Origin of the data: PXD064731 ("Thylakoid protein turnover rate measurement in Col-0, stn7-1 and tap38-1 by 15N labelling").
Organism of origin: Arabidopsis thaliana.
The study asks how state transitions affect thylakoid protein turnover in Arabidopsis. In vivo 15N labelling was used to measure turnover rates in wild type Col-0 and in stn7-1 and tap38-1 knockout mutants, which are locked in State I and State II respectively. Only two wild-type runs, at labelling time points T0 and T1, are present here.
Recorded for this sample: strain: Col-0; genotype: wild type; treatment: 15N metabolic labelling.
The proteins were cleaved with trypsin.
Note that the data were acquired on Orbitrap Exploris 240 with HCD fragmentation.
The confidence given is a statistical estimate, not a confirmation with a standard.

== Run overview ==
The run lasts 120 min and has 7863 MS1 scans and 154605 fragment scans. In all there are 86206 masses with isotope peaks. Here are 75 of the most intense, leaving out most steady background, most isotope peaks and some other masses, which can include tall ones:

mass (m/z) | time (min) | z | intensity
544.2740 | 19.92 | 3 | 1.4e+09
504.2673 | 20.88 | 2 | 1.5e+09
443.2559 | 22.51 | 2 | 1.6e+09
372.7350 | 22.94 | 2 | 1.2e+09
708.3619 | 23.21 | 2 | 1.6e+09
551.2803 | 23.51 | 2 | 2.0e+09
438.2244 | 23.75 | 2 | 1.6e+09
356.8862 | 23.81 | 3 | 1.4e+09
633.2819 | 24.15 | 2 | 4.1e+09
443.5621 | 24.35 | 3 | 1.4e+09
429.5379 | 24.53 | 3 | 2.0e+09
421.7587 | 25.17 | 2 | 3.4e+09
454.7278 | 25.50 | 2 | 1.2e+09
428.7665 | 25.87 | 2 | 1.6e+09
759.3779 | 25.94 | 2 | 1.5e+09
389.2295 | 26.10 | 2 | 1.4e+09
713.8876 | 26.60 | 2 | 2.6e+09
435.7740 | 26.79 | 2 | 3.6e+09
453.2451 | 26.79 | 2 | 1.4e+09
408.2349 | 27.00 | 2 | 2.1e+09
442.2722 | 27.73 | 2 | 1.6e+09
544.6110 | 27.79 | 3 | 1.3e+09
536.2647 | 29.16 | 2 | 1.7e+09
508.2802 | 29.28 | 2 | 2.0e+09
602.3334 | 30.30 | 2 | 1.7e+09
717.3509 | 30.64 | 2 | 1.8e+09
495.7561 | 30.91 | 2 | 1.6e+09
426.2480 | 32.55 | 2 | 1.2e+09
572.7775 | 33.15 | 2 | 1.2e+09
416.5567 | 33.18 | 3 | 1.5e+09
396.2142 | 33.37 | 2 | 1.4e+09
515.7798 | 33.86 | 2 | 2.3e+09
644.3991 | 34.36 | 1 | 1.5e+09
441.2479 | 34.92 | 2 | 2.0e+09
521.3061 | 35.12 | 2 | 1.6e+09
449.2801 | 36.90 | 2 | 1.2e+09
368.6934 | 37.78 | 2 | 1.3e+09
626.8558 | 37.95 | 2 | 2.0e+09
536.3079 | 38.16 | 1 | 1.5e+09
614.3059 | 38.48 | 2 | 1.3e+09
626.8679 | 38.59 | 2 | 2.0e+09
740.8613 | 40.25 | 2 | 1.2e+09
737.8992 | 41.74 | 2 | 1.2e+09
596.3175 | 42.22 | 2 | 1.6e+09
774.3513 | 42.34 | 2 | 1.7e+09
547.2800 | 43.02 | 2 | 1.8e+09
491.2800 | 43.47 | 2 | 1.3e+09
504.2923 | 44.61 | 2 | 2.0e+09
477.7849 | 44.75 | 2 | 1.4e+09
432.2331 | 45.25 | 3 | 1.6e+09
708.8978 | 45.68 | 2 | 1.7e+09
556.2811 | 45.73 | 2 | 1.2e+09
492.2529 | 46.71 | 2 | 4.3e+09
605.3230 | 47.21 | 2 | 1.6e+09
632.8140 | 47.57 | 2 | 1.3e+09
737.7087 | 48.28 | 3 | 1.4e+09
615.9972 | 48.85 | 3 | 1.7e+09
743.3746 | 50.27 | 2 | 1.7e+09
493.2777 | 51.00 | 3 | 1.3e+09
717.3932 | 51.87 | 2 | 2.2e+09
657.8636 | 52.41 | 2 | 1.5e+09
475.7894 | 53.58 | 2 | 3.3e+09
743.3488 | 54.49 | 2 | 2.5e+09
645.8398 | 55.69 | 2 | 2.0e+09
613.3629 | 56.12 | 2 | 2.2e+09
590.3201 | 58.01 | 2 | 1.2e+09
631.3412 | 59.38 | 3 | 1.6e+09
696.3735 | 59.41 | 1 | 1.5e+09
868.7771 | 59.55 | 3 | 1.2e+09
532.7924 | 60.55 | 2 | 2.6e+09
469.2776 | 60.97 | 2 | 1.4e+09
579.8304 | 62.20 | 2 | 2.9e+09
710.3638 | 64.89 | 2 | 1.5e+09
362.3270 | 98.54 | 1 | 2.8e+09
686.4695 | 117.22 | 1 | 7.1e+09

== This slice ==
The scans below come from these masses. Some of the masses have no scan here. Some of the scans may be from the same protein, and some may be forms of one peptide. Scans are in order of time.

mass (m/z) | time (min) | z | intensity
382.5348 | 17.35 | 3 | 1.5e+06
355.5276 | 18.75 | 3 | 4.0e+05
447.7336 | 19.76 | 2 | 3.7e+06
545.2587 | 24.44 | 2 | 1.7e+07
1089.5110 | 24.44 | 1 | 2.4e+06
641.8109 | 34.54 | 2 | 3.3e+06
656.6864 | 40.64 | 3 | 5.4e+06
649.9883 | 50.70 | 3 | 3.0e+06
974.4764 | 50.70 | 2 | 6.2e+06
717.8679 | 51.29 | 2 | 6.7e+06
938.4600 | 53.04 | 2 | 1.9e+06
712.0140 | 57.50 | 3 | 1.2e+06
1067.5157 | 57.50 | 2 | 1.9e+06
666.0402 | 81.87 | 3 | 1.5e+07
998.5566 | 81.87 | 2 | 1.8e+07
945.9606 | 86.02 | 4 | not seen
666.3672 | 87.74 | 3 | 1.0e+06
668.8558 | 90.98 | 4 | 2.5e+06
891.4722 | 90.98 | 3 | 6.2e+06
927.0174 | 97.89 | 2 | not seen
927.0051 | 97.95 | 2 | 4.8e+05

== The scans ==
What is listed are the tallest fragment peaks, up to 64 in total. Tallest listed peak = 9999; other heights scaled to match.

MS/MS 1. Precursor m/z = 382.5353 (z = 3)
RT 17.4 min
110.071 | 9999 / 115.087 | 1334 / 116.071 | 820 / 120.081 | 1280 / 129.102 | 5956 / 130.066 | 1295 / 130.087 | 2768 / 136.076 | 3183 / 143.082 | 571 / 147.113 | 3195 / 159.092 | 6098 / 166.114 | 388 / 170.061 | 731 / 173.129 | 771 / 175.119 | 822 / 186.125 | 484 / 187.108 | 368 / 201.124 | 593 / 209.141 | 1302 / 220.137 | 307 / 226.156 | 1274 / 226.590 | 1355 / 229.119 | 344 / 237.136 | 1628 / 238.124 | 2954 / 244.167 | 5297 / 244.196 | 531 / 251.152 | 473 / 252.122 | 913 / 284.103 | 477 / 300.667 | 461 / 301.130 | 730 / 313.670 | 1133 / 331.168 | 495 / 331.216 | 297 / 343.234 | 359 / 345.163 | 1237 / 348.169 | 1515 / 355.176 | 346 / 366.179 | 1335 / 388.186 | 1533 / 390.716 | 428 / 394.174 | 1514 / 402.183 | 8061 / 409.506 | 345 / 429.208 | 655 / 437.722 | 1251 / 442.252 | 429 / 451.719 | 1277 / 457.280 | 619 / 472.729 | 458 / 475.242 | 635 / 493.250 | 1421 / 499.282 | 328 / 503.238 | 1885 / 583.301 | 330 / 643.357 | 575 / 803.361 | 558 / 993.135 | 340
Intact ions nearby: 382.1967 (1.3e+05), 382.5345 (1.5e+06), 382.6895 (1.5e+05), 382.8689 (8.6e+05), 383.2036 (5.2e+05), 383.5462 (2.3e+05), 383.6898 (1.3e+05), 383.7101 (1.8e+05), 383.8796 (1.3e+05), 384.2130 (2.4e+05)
Putative peptide: HVEHWNVPK - high
Source protein: At2g46100 (At2g46100, Q6ID84)
Identified fragments: [(110.071, "H immonium"), (129.102, "y1-H2O"), (130.087, "y1-NH3"), (147.113, "y1"), (159.092, "W immonium"), (201.124, "int(VE-CO)"), (209.141, "a2"), (226.156, "y2-H2O"), (229.119, "int(VE)"), (237.136, "b2"), (244.167, "y2"), (252.122, "b4 2+"), (301.130, "int(WN)"), (313.670, "y5-NH3 2+"), (343.234, "y3"), (345.163, "b5 2+"), (348.169, "b3-H2O"), (366.179, "b3"), (390.716, "y6 2+"), (402.183, "b6 2+"), (451.719, "b7 2+"), (457.280, "y4"), (475.242, "a4"), (503.238, "b4"), (643.357, "y5"), (803.361, "b6")]

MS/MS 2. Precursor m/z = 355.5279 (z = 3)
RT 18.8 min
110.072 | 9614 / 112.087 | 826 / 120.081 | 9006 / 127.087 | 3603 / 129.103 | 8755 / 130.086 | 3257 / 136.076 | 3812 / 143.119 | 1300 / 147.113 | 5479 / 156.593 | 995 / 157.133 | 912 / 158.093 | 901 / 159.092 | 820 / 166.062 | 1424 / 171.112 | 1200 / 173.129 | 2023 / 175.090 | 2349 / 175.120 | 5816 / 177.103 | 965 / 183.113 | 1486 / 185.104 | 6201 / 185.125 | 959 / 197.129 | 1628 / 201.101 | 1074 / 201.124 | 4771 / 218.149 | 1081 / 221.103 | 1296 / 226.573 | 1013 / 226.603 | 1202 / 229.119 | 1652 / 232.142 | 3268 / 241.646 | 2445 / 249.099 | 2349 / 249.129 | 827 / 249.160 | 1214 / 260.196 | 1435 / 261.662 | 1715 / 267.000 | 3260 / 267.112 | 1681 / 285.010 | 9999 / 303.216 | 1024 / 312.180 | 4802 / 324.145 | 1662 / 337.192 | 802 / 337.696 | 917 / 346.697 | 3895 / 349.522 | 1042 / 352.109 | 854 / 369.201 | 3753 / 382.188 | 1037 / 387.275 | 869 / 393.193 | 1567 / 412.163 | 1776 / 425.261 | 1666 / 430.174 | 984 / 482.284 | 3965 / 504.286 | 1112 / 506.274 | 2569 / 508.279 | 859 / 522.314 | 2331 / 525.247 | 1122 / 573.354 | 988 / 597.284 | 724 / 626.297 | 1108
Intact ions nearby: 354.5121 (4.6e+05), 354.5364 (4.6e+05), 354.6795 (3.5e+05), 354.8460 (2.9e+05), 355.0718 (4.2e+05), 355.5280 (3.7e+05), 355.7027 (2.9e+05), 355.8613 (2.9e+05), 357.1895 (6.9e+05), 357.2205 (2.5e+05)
Putative peptide: EHYLPIHR - high
Source protein: ATP synthase subunit beta-1, mitochondrial (At5g08670, P83483) (or a close relative)
Identified fragments: [(110.072, "H immonium"), (112.087, "R-NH3 immonium"), (136.076, "Y immonium"), (156.593, "y2 2+"), (158.093, "y1-NH3"), (175.120, "y1"), (249.099, "b2-H2O"), (261.662, "y4 2+"), (267.112, "b2"), (312.180, "y2"), (349.522, "prec-H2O 3+"), (412.163, "b3-H2O"), (425.261, "y3"), (430.174, "b3"), (522.314, "y4"), (525.247, "b4-H2O")]

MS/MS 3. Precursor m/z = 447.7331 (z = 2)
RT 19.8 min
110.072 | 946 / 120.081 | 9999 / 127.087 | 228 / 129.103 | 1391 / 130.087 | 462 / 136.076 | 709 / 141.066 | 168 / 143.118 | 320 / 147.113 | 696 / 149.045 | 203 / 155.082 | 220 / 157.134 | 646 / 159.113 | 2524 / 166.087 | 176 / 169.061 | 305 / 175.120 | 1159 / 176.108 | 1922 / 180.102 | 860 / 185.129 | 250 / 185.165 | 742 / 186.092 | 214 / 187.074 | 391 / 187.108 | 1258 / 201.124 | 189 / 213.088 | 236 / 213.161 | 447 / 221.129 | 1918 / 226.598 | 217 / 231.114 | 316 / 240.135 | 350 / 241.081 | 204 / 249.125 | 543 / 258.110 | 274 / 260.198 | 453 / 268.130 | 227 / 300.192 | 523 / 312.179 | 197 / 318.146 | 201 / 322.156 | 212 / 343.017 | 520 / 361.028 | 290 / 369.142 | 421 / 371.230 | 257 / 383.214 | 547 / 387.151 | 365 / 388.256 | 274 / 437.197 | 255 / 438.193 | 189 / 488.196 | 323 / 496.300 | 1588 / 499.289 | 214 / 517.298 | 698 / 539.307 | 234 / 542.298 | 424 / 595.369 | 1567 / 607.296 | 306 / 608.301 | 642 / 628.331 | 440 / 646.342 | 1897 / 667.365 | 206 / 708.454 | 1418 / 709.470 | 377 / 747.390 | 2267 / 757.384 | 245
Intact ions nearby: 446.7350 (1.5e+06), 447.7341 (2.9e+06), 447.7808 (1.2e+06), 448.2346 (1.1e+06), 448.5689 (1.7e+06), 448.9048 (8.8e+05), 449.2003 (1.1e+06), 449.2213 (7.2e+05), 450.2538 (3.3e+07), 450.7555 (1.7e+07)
Putative peptide: FTEEQLK - high
Source protein: Sec-independent protein translocase protein TATB, chloroplastic (TATB, Q9XH75)
Identified fragments: [(120.081, "F immonium"), (129.103, "y1-H2O"), (130.087, "y1-NH3"), (147.113, "y1"), (221.129, "a2"), (231.114, "b2-H2O"), (249.125, "b2"), (258.110, "int(EQ)"), (260.198, "y2"), (369.142, "int(EEQ-H2O)"), (371.230, "y3-NH3"), (387.151, "int(EEQ)"), (388.256, "y3"), (499.289, "y4-H2O"), (517.298, "y4"), (628.331, "y5-H2O"), (646.342, "y5"), (747.390, "y6")]

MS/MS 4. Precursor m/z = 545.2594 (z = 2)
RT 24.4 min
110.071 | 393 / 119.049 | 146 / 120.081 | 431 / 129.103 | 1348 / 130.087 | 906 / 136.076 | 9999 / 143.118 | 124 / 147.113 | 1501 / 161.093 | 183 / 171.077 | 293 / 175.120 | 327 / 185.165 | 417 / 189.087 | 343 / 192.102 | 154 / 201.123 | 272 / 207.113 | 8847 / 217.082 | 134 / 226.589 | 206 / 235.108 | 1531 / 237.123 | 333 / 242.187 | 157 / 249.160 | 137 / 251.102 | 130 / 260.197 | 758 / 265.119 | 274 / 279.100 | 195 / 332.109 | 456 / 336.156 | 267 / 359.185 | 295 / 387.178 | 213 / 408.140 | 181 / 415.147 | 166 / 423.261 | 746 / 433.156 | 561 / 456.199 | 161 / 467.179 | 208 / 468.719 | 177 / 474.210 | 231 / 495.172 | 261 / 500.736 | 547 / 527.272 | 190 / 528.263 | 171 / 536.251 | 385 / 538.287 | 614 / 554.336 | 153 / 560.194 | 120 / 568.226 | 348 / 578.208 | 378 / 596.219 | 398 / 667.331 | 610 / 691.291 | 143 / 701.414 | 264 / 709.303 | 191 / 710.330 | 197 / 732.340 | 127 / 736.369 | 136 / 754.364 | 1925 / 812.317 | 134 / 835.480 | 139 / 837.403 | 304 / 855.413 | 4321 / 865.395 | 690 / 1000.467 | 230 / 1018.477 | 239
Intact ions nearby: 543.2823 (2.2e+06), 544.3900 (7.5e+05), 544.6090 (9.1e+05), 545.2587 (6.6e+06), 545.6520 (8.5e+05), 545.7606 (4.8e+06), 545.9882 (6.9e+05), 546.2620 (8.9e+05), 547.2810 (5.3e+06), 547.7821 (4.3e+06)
Putative peptide: AYTSEDYLK - high
Source protein: Sec-independent protein translocase protein TATB, chloroplastic (TATB, Q9XH75)
Identified fragments: [(129.103, "y1-H2O"), (130.087, "y1-NH3"), (136.076, "Y immonium"), (147.113, "y1"), (161.093, "int(TS-CO)"), (171.077, "int(TS-H2O)"), (189.087, "int(TS)"), (207.113, "a2"), (217.082, "int(SE)"), (235.108, "b2"), (237.123, "int(YT-CO)"), (242.187, "y2-H2O"), (251.102, "int(DY-CO)"), (260.197, "y2"), (265.119, "int(YT)"), (279.100, "int(DY)"), (332.109, "int(SED)"), (336.156, "b3"), (408.140, "int(EDY)"), (423.261, "y3"), (433.156, "int(TSED)"), (495.172, "int(SEDY)"), (500.736, "y8-H2O 2+"), (536.251, "prec-H2O 2+"), (538.287, "y4"), (667.331, "y5"), (754.364, "y6"), (812.317, "b7-H2O"), (837.403, "y7-H2O"), (855.413, "y7"), (1000.467, "y8-H2O"), (1018.477, "y8")]

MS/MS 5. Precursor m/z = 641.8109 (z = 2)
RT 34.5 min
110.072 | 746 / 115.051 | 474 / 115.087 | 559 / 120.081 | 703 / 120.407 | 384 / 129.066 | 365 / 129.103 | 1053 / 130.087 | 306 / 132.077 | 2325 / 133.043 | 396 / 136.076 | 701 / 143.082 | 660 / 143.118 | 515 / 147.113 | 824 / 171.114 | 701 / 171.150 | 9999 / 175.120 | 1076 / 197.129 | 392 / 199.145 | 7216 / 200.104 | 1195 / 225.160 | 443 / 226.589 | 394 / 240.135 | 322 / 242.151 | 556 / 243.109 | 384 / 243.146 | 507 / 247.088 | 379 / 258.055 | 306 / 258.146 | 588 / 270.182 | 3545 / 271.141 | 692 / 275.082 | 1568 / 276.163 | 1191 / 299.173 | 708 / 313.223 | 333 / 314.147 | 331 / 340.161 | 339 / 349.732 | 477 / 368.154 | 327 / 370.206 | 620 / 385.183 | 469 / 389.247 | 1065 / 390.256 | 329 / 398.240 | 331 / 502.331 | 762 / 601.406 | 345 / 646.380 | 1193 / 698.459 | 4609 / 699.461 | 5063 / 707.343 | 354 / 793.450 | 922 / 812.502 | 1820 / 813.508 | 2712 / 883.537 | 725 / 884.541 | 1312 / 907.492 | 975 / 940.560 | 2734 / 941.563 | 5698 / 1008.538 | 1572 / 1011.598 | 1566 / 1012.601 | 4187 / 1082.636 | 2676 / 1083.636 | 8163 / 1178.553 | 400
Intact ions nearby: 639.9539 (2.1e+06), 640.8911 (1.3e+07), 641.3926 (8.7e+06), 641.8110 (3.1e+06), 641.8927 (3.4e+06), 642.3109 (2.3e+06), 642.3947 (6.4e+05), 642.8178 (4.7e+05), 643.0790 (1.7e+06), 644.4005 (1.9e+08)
Putative peptide: NC[+57.0215]TNFGSLIEK - fairly high
Source protein: At2g46100 (At2g46100, Q6ID84)
Identified fragments: [(120.081, "F immonium"), (129.103, "y1-H2O"), (130.087, "y1-NH3"), (133.043, "C(cam) immonium"), (147.113, "y1"), (247.088, "a2"), (258.055, "b2-NH3"), (258.146, "y2-H2O"), (275.082, "b2"), (502.331, "y4"), (646.380, "y6"), (793.450, "y7"), (907.492, "y8"), (1008.538, "y9")]
Probable co-eluting peptide: VVAAGANPVLITR (2+), giving y1 175.120, b2 199.145, b3 270.182, b5 398.240, y5 601.406, y6 698.459, y7 812.502, y8 883.537, y9 940.560, y10 1011.598, y11 1082.636

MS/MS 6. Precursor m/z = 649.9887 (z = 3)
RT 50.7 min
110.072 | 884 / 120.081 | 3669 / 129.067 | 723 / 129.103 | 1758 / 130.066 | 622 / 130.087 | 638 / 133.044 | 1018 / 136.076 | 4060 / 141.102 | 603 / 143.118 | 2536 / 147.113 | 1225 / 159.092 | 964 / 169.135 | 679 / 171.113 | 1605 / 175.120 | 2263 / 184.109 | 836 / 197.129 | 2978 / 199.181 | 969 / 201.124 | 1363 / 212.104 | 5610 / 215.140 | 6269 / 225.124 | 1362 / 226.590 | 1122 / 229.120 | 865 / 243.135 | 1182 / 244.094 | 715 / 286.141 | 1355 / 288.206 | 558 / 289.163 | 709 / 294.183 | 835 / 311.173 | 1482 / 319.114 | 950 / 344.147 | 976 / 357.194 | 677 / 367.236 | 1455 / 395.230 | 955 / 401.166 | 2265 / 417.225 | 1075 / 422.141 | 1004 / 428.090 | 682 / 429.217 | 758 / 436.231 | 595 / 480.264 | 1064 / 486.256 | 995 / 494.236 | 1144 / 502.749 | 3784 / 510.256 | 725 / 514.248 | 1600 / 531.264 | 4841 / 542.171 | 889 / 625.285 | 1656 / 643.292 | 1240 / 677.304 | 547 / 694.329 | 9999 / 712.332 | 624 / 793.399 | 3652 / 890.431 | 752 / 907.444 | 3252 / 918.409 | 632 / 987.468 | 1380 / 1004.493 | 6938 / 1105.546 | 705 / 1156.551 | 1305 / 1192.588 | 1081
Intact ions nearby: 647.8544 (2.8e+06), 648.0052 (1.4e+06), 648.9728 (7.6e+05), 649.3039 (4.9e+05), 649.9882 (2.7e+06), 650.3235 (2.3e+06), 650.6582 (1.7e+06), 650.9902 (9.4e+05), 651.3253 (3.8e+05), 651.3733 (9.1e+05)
Putative peptide: EIGLDDISTPNVYNQNR - high
Source protein: Sec-independent protein translocase protein TATB, chloroplastic (TATB, Q9XH75)
Identified fragments: [(136.076, "Y immonium"), (143.118, "int(IG-CO)"), (171.113, "int(IG)"), (175.120, "y1"), (184.109, "int(PN-CO)"), (201.124, "int(IS)"), (212.104, "int(PN)"), (215.140, "a2"), (225.124, "b2-H2O"), (229.120, "int(LD)"), (243.135, "b2"), (286.141, "int(GLD)"), (289.163, "y2"), (311.173, "int(PNV)"), (344.147, "int(LDD)"), (395.230, "b4-H2O"), (401.166, "int(GLDD)"), (417.225, "y3"), (494.236, "y8-NH3 2+"), (502.749, "y8 2+"), (510.256, "b5-H2O"), (531.264, "y4"), (625.285, "b6-H2O"), (643.292, "b6"), (677.304, "y5-NH3"), (694.329, "y5"), (793.399, "y6"), (907.444, "y7"), (987.468, "y8-NH3"), (1004.493, "y8"), (1105.546, "y9"), (1192.588, "y10")]

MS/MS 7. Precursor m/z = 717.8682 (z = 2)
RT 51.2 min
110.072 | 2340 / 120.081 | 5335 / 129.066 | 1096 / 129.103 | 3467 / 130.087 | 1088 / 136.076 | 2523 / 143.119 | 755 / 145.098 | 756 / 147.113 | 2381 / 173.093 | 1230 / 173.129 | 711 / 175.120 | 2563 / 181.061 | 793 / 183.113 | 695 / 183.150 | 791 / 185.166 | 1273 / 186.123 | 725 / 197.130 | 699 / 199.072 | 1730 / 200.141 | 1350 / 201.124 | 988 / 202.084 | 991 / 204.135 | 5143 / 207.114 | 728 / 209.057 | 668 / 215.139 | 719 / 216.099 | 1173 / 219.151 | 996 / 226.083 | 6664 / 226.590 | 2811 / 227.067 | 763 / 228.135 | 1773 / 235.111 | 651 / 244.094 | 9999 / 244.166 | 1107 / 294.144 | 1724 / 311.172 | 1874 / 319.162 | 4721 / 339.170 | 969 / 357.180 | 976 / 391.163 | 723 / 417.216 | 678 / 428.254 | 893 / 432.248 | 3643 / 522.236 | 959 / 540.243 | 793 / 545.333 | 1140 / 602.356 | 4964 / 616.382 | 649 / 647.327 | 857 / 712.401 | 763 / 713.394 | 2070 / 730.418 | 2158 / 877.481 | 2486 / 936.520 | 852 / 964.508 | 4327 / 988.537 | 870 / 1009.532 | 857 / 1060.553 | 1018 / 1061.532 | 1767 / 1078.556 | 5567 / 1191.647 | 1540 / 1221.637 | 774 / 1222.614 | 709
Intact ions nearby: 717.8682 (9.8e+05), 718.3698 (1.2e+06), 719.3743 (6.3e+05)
Putative peptide: ENINSFQGLLDGK - high
Source protein: ATP synthase subunit beta-1, mitochondrial (At5g08670, P83483) (or a close relative)
Identified fragments: [(120.081, "F immonium"), (129.103, "y1-H2O"), (130.087, "y1-NH3"), (147.113, "y1"), (186.123, "y2-H2O"), (200.141, "int(NI-CO)"), (202.084, "int(NS)"), (204.135, "y2"), (207.114, "int(SF-CO)"), (216.099, "a2"), (226.083, "b2-H2O"), (227.067, "b2-NH3"), (228.135, "int(NI)"), (235.111, "int(SF)"), (244.094, "b2"), (319.162, "y3"), (339.170, "b3-H2O"), (357.180, "b3"), (432.248, "y4"), (540.243, "b5-H2O"), (545.333, "y5"), (602.356, "y6"), (712.401, "y7-H2O"), (713.394, "y7-NH3"), (730.418, "y7"), (877.481, "y8"), (964.508, "y9"), (1060.553, "y10-H2O"), (1061.532, "y10-NH3"), (1078.556, "y10"), (1191.647, "y11")]

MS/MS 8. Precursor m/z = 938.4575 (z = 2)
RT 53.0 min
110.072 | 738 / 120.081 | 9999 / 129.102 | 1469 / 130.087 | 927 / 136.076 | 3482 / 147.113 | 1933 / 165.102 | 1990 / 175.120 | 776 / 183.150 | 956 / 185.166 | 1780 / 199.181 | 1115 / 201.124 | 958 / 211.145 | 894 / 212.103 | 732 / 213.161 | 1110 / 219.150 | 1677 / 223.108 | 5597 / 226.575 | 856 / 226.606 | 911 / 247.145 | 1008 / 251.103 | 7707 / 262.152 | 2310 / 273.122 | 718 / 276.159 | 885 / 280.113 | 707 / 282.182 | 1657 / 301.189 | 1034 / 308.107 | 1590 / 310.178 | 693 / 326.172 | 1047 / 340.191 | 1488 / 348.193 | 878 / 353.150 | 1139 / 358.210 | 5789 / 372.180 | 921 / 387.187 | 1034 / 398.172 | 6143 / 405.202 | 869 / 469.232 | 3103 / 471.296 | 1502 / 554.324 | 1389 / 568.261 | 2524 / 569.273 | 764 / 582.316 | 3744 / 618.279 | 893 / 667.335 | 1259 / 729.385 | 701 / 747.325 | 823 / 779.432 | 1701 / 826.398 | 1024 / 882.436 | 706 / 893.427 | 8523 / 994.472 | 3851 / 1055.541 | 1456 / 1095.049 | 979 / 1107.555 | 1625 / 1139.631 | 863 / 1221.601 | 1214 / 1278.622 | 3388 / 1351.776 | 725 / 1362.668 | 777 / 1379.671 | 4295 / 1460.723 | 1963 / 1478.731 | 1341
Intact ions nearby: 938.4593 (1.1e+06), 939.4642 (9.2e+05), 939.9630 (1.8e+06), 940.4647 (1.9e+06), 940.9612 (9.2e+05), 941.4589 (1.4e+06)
Putative peptide: SYFVTGNLTPEVYEEK - high
Source protein: At2g46100 (At2g46100, Q6ID84)
Identified fragments: [(120.081, "F immonium"), (129.102, "y1-H2O"), (130.087, "y1-NH3"), (136.076, "Y immonium"), (147.113, "y1"), (201.124, "int(VT)"), (219.150, "int(FV-CO)"), (223.108, "a2"), (247.145, "int(FV)"), (251.103, "b2"), (273.122, "int(TGN)"), (276.159, "y2"), (326.172, "int(PEV)"), (348.193, "int(FVT)"), (387.187, "y3-H2O"), (398.172, "b3"), (405.202, "y3"), (568.261, "y4"), (618.279, "int(PEVYE)"), (667.335, "y5"), (747.325, "int(PEVYEE)"), (882.436, "b8"), (893.427, "y7"), (994.472, "y8"), (1107.555, "y9"), (1221.601, "y10"), (1278.622, "y11"), (1379.671, "y12"), (1460.723, "y13-H2O"), (1478.731, "y13")]

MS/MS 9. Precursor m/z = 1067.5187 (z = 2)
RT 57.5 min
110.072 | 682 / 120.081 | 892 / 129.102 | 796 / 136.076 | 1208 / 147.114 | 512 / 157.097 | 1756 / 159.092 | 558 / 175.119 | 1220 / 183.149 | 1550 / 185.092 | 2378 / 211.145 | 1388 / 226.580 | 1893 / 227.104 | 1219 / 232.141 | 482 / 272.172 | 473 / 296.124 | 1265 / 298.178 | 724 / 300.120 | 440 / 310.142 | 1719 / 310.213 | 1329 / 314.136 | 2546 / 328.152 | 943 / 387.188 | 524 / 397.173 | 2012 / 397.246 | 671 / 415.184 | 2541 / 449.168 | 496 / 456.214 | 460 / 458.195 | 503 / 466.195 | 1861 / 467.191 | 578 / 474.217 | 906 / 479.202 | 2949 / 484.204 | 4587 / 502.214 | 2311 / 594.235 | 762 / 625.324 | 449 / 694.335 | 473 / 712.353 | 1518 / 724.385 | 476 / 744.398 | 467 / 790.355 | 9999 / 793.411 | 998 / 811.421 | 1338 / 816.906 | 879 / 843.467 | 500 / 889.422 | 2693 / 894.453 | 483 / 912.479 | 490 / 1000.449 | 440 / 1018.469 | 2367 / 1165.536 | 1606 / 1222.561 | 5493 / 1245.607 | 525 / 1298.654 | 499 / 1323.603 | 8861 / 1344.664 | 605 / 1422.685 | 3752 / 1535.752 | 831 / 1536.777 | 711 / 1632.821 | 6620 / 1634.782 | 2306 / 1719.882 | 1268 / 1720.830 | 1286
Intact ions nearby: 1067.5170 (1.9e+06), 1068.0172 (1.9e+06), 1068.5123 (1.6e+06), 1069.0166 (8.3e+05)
Putative peptide: SPETSPIVTGFEVPVDC[+57.0215]SGR - high
Source protein: At2g46100 (At2g46100, Q6ID84)
Identified fragments: [(120.081, "F immonium"), (157.097, "a2"), (175.119, "y1"), (183.149, "int(PI-CO)"), (185.092, "b2"), (211.145, "int(PI)"), (227.104, "int(PE)"), (232.141, "y2"), (296.124, "b3-H2O"), (298.178, "int(SPI)"), (310.142, "int(PET-H2O)"), (310.213, "int(PIV)"), (314.136, "b3"), (328.152, "int(PET)"), (387.188, "a4"), (397.173, "b4-H2O"), (397.246, "int(SPIV)"), (415.184, "b4"), (479.202, "y4"), (484.204, "b5-H2O"), (502.214, "b5"), (594.235, "y5"), (625.324, "int(PETSPI)"), (694.335, "b7-H2O"), (712.353, "b7"), (790.355, "y7"), (793.411, "b8-H2O"), (811.421, "b8"), (816.906, "y15 2+"), (889.422, "y8"), (894.453, "b9-H2O"), (912.479, "b9"), (1000.449, "y9-H2O"), (1018.469, "y9"), (1165.536, "y10"), (1222.561, "y11"), (1245.607, "b12"), (1323.603, "y12"), (1344.664, "b13"), (1422.685, "y13"), (1535.752, "y14"), (1632.821, "y15")]

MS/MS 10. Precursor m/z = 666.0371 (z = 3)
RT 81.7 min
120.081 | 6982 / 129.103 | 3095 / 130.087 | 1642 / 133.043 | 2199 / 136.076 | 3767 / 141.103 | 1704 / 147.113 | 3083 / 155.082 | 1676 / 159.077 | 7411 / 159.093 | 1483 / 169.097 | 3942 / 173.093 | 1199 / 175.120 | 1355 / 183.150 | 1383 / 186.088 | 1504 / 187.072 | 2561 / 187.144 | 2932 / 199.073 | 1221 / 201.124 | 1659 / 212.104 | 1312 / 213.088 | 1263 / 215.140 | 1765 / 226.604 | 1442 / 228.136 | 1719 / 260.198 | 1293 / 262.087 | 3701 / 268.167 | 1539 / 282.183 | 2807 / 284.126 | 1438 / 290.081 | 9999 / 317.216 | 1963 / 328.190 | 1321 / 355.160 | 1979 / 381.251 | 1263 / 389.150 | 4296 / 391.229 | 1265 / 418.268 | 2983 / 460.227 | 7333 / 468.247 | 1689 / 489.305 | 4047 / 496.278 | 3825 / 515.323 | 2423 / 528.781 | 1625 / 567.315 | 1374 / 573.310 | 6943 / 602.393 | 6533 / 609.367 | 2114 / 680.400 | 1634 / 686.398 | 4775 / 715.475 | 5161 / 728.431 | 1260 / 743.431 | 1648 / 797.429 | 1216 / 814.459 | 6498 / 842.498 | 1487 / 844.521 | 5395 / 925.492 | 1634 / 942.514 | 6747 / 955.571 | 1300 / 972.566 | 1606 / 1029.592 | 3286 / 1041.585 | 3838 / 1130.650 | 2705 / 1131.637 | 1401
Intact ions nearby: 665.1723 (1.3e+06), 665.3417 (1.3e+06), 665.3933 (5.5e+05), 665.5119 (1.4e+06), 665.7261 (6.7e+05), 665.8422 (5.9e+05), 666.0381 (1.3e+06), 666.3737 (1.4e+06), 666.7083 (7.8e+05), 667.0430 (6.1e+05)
Putative peptide: DAPALVDLATGQEILATGIK - high
Source protein: ATP synthase subunit beta-1, mitochondrial (At5g08670, P83483) (or a close relative)
Identified fragments: [(129.103, "y1-H2O"), (130.087, "y1-NH3"), (147.113, "y1"), (159.077, "a2"), (187.072, "b2"), (201.124, "y4-NH3 2+"), (260.198, "y2"), (282.183, "int(PAL)"), (284.126, "b3"), (317.216, "y3"), (328.190, "int(LVD)"), (355.160, "b4"), (381.251, "int(PALV)"), (418.268, "y4"), (468.247, "b5"), (489.305, "y5"), (496.278, "int(PALVD)"), (567.315, "b6"), (602.393, "y6"), (609.367, "int(PALVDL)"), (715.475, "y7"), (844.521, "y8"), (972.566, "y9"), (1029.592, "y10"), (1130.650, "y11")]

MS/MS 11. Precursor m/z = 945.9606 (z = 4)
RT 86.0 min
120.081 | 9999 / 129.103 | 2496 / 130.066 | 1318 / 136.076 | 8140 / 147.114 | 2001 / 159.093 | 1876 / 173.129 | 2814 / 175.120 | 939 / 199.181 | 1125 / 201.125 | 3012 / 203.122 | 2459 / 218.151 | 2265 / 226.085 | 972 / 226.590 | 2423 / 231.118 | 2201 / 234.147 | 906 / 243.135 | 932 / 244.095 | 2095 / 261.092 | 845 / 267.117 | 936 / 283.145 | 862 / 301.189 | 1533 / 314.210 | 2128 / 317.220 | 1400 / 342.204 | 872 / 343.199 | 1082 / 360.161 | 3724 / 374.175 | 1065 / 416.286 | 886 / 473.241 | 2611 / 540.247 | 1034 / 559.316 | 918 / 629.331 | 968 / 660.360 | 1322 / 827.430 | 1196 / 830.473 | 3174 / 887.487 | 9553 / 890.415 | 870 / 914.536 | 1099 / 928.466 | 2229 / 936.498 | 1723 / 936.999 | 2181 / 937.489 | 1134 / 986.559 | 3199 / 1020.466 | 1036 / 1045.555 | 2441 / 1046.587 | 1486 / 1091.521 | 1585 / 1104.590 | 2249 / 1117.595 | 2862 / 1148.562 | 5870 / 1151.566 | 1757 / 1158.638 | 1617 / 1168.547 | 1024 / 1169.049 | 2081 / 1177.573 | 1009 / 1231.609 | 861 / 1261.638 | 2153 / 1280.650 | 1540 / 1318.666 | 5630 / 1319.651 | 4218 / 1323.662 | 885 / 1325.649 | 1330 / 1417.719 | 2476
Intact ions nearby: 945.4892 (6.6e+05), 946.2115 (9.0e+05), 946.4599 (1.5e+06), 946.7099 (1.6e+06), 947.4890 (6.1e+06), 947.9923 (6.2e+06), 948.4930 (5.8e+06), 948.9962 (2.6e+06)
Putative peptide: ENINSFQGLLDGKYDDLSEQSFYMVGGIDEVVAK - fairly high
Source protein: ATP synthase subunit beta-1, mitochondrial (At5g08670, P83483) (or a close relative)
Identified fragments: [(120.081, "F immonium"), (129.103, "y1-H2O"), (136.076, "Y immonium"), (147.114, "y1"), (201.125, "y2-NH3"), (218.151, "y2"), (226.085, "b2-H2O"), (244.095, "b2"), (317.220, "y3"), (342.204, "int(LLD)"), (416.286, "y4"), (540.247, "b5-H2O"), (660.360, "y6"), (830.473, "y8"), (887.487, "y9"), (890.415, "b8"), (986.559, "y10"), (1117.595, "y11"), (1168.547, "b21-H2O 2+"), (1169.049, "b21-NH3 2+"), (1231.609, "b11"), (1280.650, "y12")]
Probable co-eluting peptide: VMELVGLGYTGWFVYR (2+), giving y1 175.120, b2 231.118, b3 360.161, y6 827.430, y9 1148.562, y10 1261.638, y11 1318.666

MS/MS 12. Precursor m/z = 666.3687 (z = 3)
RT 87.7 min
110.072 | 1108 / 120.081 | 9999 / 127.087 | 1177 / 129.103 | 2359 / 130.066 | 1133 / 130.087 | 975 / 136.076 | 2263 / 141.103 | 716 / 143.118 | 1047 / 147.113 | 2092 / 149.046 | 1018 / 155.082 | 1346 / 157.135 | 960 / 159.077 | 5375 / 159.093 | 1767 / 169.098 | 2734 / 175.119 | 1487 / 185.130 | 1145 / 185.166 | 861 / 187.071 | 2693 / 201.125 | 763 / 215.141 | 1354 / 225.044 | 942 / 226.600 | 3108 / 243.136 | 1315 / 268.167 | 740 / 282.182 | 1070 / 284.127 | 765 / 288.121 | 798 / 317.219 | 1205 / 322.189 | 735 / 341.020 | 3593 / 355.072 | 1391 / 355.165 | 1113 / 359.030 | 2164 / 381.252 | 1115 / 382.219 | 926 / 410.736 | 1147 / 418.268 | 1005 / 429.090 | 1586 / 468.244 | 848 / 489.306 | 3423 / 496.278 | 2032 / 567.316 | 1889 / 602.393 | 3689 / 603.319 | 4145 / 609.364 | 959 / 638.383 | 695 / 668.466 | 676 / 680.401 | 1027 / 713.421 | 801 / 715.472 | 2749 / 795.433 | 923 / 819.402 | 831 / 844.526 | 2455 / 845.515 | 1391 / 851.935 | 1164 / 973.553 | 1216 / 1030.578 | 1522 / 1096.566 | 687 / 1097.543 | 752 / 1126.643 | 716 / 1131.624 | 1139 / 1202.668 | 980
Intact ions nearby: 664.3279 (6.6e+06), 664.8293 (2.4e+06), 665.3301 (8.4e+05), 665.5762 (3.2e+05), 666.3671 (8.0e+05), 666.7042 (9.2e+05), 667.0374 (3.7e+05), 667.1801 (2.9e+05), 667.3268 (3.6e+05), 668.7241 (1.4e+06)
Relative to scan 10, the neutral mass is about 0.99 Da heavier. The peaks in common include that scan's b6, y1, y3, y4, y5, y6, y7 and y8. Shifted by that mass: scan 10's y9 to 973.553, y10 to 1030.578, y11 to 1131.624.
Putative peptide: DAPALVDLATGQ[+0.9840]EILATGIK - high
Source protein: ATP synthase subunit beta-1, mitochondrial (At5g08670, P83483) (or a close relative)
Identified fragments: [(129.103, "y1-H2O"), (130.087, "y1-NH3"), (147.113, "y1"), (159.077, "a2"), (187.071, "b2"), (201.125, "y4-NH3 2+"), (282.182, "int(PAL)"), (284.127, "b3"), (288.121, "int(TGQ[+0.9840])"), (317.219, "y3"), (355.165, "b4"), (381.252, "int(PALV)"), (418.268, "y4"), (468.244, "b5"), (489.306, "y5"), (496.278, "int(PALVD)"), (567.316, "b6"), (602.393, "y6"), (609.364, "int(PALVDL)"), (715.472, "y7"), (795.433, "b8"), (844.526, "y8"), (973.553, "y9"), (1030.578, "y10"), (1131.624, "y11"), (1202.668, "y12")]

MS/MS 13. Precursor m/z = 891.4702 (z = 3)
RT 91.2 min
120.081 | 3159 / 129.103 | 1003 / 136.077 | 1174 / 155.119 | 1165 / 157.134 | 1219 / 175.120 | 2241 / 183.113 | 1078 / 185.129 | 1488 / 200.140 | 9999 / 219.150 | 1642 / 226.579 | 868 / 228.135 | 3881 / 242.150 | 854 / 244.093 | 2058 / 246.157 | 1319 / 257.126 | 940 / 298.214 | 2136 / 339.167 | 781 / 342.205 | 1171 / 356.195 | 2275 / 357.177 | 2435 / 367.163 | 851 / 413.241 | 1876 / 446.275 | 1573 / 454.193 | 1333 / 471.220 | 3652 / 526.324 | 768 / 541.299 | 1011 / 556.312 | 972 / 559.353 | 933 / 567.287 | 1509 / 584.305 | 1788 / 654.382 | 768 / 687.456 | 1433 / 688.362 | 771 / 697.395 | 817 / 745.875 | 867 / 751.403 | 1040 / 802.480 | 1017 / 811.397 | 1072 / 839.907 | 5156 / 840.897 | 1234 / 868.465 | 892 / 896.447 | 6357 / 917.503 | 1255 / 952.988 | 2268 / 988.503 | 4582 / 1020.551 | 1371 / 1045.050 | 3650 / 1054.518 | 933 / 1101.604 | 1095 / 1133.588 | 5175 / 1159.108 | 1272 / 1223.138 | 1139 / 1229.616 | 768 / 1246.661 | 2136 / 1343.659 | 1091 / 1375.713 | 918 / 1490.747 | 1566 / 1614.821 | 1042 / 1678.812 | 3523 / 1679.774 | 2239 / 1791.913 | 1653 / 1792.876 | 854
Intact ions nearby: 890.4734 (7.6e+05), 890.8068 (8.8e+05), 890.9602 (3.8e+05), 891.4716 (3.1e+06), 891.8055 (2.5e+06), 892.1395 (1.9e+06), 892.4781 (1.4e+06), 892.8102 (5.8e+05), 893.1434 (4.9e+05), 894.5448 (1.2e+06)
Putative peptide: NLQDIIAILGMDELSEDDKLTVAR - high
Source protein: ATP synthase subunit beta-1, mitochondrial (At5g08670, P83483) (or a close relative)
Identified fragments: [(157.134, "int(IA-CO)"), (175.120, "y1"), (185.129, "int(IA)"), (200.140, "a2"), (228.135, "b2"), (242.150, "int(LQ)"), (244.093, "int(QD)"), (246.157, "y2"), (298.214, "int(IIA)"), (339.167, "b3-NH3"), (342.205, "int(DII)"), (356.195, "b3"), (357.177, "int(LQD)"), (413.241, "int(DIIA)"), (446.275, "y4"), (454.193, "b4-NH3"), (471.220, "b4"), (556.312, "a5"), (559.353, "y5"), (567.287, "y10 2+"), (584.305, "b5"), (687.456, "y6"), (688.362, "y12 2+"), (697.395, "b6"), (745.875, "y13 2+"), (751.403, "b7-NH3"), (802.480, "y7"), (811.397, "y14 2+"), (839.907, "y15 2+"), (896.447, "y16 2+"), (917.503, "y8"), (952.988, "y17 2+"), (988.503, "y18 2+"), (1045.050, "y19 2+"), (1101.604, "y20 2+"), (1133.588, "y10"), (1159.108, "y21 2+"), (1223.138, "y22 2+"), (1246.661, "y11"), (1375.713, "y12"), (1490.747, "y13"), (1678.812, "y15"), (1791.913, "y16")]

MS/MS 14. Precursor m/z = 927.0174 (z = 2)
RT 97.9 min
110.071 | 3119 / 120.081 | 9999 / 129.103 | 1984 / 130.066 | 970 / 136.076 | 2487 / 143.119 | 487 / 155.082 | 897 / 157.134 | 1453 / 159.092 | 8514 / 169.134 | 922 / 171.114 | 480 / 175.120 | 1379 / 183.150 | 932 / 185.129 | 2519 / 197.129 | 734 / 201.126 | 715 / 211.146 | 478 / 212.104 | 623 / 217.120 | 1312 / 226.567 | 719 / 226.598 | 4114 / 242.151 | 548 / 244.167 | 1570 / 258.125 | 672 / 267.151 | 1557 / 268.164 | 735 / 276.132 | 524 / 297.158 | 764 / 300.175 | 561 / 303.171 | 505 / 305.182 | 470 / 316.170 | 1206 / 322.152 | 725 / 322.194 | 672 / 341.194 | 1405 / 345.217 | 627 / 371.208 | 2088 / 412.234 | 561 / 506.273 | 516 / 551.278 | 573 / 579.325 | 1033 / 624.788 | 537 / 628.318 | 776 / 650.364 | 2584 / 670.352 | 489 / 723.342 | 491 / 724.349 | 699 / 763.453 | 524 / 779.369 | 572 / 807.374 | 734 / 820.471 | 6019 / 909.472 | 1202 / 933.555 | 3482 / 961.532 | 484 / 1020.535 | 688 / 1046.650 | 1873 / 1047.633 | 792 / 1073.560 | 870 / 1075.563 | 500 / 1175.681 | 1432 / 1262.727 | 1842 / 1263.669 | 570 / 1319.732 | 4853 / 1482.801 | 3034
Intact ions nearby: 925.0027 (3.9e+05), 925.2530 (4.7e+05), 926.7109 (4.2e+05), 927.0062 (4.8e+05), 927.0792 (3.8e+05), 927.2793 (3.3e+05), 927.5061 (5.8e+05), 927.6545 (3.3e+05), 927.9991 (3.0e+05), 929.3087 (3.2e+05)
Putative peptide: IAWYGSELLGIAASVFR - fairly high
Source protein: At2g46100 (At2g46100, Q6ID84)
Identified fragments: [(120.081, "F immonium"), (136.076, "Y immonium"), (143.119, "int(LG-CO)"), (157.134, "a2"), (159.092, "W immonium"), (171.114, "int(LG)"), (175.120, "y1"), (185.129, "b2"), (242.151, "int(GIA)"), (258.125, "int(AW)"), (371.208, "b3"), (579.325, "y5"), (650.364, "y6"), (763.453, "y7"), (807.374, "b7"), (820.471, "y8"), (933.555, "y9"), (1046.650, "y10"), (1175.681, "y11"), (1262.727, "y12"), (1319.732, "y13"), (1482.801, "y14")]

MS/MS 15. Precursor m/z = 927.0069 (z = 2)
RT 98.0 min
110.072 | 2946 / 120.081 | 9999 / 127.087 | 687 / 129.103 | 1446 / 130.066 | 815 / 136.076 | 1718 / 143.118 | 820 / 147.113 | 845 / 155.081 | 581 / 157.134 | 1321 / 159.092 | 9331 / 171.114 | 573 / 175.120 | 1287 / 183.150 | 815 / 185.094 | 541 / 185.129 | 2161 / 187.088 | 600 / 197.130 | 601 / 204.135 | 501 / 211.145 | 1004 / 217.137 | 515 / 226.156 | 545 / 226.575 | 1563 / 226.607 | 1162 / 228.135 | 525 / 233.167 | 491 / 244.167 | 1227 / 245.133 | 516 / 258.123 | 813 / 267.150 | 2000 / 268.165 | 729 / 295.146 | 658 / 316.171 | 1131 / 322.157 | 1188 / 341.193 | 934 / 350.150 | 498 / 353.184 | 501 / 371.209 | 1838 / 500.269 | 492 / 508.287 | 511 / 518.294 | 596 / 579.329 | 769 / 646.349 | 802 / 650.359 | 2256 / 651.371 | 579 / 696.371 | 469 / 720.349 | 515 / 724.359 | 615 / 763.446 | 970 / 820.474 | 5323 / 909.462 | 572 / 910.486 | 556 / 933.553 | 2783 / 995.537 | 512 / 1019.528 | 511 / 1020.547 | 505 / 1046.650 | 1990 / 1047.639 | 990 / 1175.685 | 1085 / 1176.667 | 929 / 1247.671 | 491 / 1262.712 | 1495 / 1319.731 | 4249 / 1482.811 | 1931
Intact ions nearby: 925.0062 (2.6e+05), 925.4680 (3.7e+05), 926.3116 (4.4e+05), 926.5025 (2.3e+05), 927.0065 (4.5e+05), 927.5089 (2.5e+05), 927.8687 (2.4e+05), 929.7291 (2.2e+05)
Same precursor as scan 14 and at about the same time. Shared peaks include that scan's y7, y8, y9, y10, y11, y12, y13 and y14.
Putative peptide: IAWYGSELLGIAASVFR - high
Source protein: At2g46100 (At2g46100, Q6ID84)
Identified fragments: [(120.081, "F immonium"), (136.076, "Y immonium"), (143.118, "int(LG-CO)"), (157.134, "a2"), (159.092, "W immonium"), (171.114, "int(LG)"), (175.120, "y1"), (185.129, "b2"), (258.123, "int(AW)"), (322.157, "int(WY-CO)"), (350.150, "int(WY)"), (371.209, "b3"), (508.287, "y4"), (579.329, "y5"), (650.359, "y6"), (651.371, "y13-H2O 2+"), (763.446, "y7"), (820.474, "y8"), (933.553, "y9"), (1046.650, "y10"), (1175.685, "y11"), (1262.712, "y12"), (1319.731, "y13"), (1482.811, "y14")]

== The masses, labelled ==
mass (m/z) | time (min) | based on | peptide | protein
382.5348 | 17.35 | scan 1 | HVEHWNVPK | At2g46100 (Q6ID84)
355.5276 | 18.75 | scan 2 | EHYLPIHR | At5g08670 (or a close relative)
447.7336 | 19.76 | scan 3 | FTEEQLK | TATB
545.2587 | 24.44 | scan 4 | AYTSEDYLK | TATB
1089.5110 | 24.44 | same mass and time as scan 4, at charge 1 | AYTSEDYLK | TATB
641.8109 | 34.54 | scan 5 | NC[+57.0215]TNFGSLIEK | At2g46100 (Q6ID84)
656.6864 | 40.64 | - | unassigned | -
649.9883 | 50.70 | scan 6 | EIGLDDISTPNVYNQNR | TATB
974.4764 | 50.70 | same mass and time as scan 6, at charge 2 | EIGLDDISTPNVYNQNR | TATB
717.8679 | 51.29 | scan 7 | ENINSFQGLLDGK | At5g08670 (or a close relative)
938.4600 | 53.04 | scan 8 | SYFVTGNLTPEVYEEK | At2g46100 (Q6ID84)
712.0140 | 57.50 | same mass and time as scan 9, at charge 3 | SPETSPIVTGFEVPVDC[+57.0215]SGR | At2g46100 (Q6ID84)
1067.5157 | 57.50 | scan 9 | SPETSPIVTGFEVPVDC[+57.0215]SGR | At2g46100 (Q6ID84)
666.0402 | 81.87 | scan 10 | DAPALVDLATGQEILATGIK | At5g08670 (or a close relative)
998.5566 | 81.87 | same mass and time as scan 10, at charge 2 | DAPALVDLATGQEILATGIK | At5g08670 (or a close relative)
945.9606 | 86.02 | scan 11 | ENINSFQGLLDGKYDDLSEQSFYMVGGIDEVVAK | At5g08670 (or a close relative)
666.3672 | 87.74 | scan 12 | DAPALVDLATGQ[+0.9840]EILATGIK | At5g08670 (or a close relative)
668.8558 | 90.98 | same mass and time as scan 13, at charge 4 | NLQDIIAILGMDELSEDDKLTVAR | At5g08670 (or a close relative)
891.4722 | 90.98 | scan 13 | NLQDIIAILGMDELSEDDKLTVAR | At5g08670 (or a close relative)
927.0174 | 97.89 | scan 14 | IAWYGSELLGIAASVFR | At2g46100 (Q6ID84)
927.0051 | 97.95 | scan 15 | IAWYGSELLGIAASVFR | At2g46100 (Q6ID84)

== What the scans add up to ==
- Scans 1, 5, 8, 9, 14 and 15: 5 peptides of At2g46100 (At2g46100, Q6ID84). These scans cover residues 63-99, 116-131, 150-160 and 213-221 of its 240 residues.
- Scans 2, 7, 10, 11, 12 and 13: 5 peptides of ATP synthase subunit beta-1, mitochondrial (At5g08670, P83483). These scans cover residues 186-213, 460-483 and 513-546 of its 556 residues. Each could also come from a close relative.
- Scans 3, 4 and 6: 3 peptides of Sec-independent protein translocase protein TATB, chloroplastic (TATB, Q9XH75). These scans cover residues 145-161 and 196-211 of its 260 residues.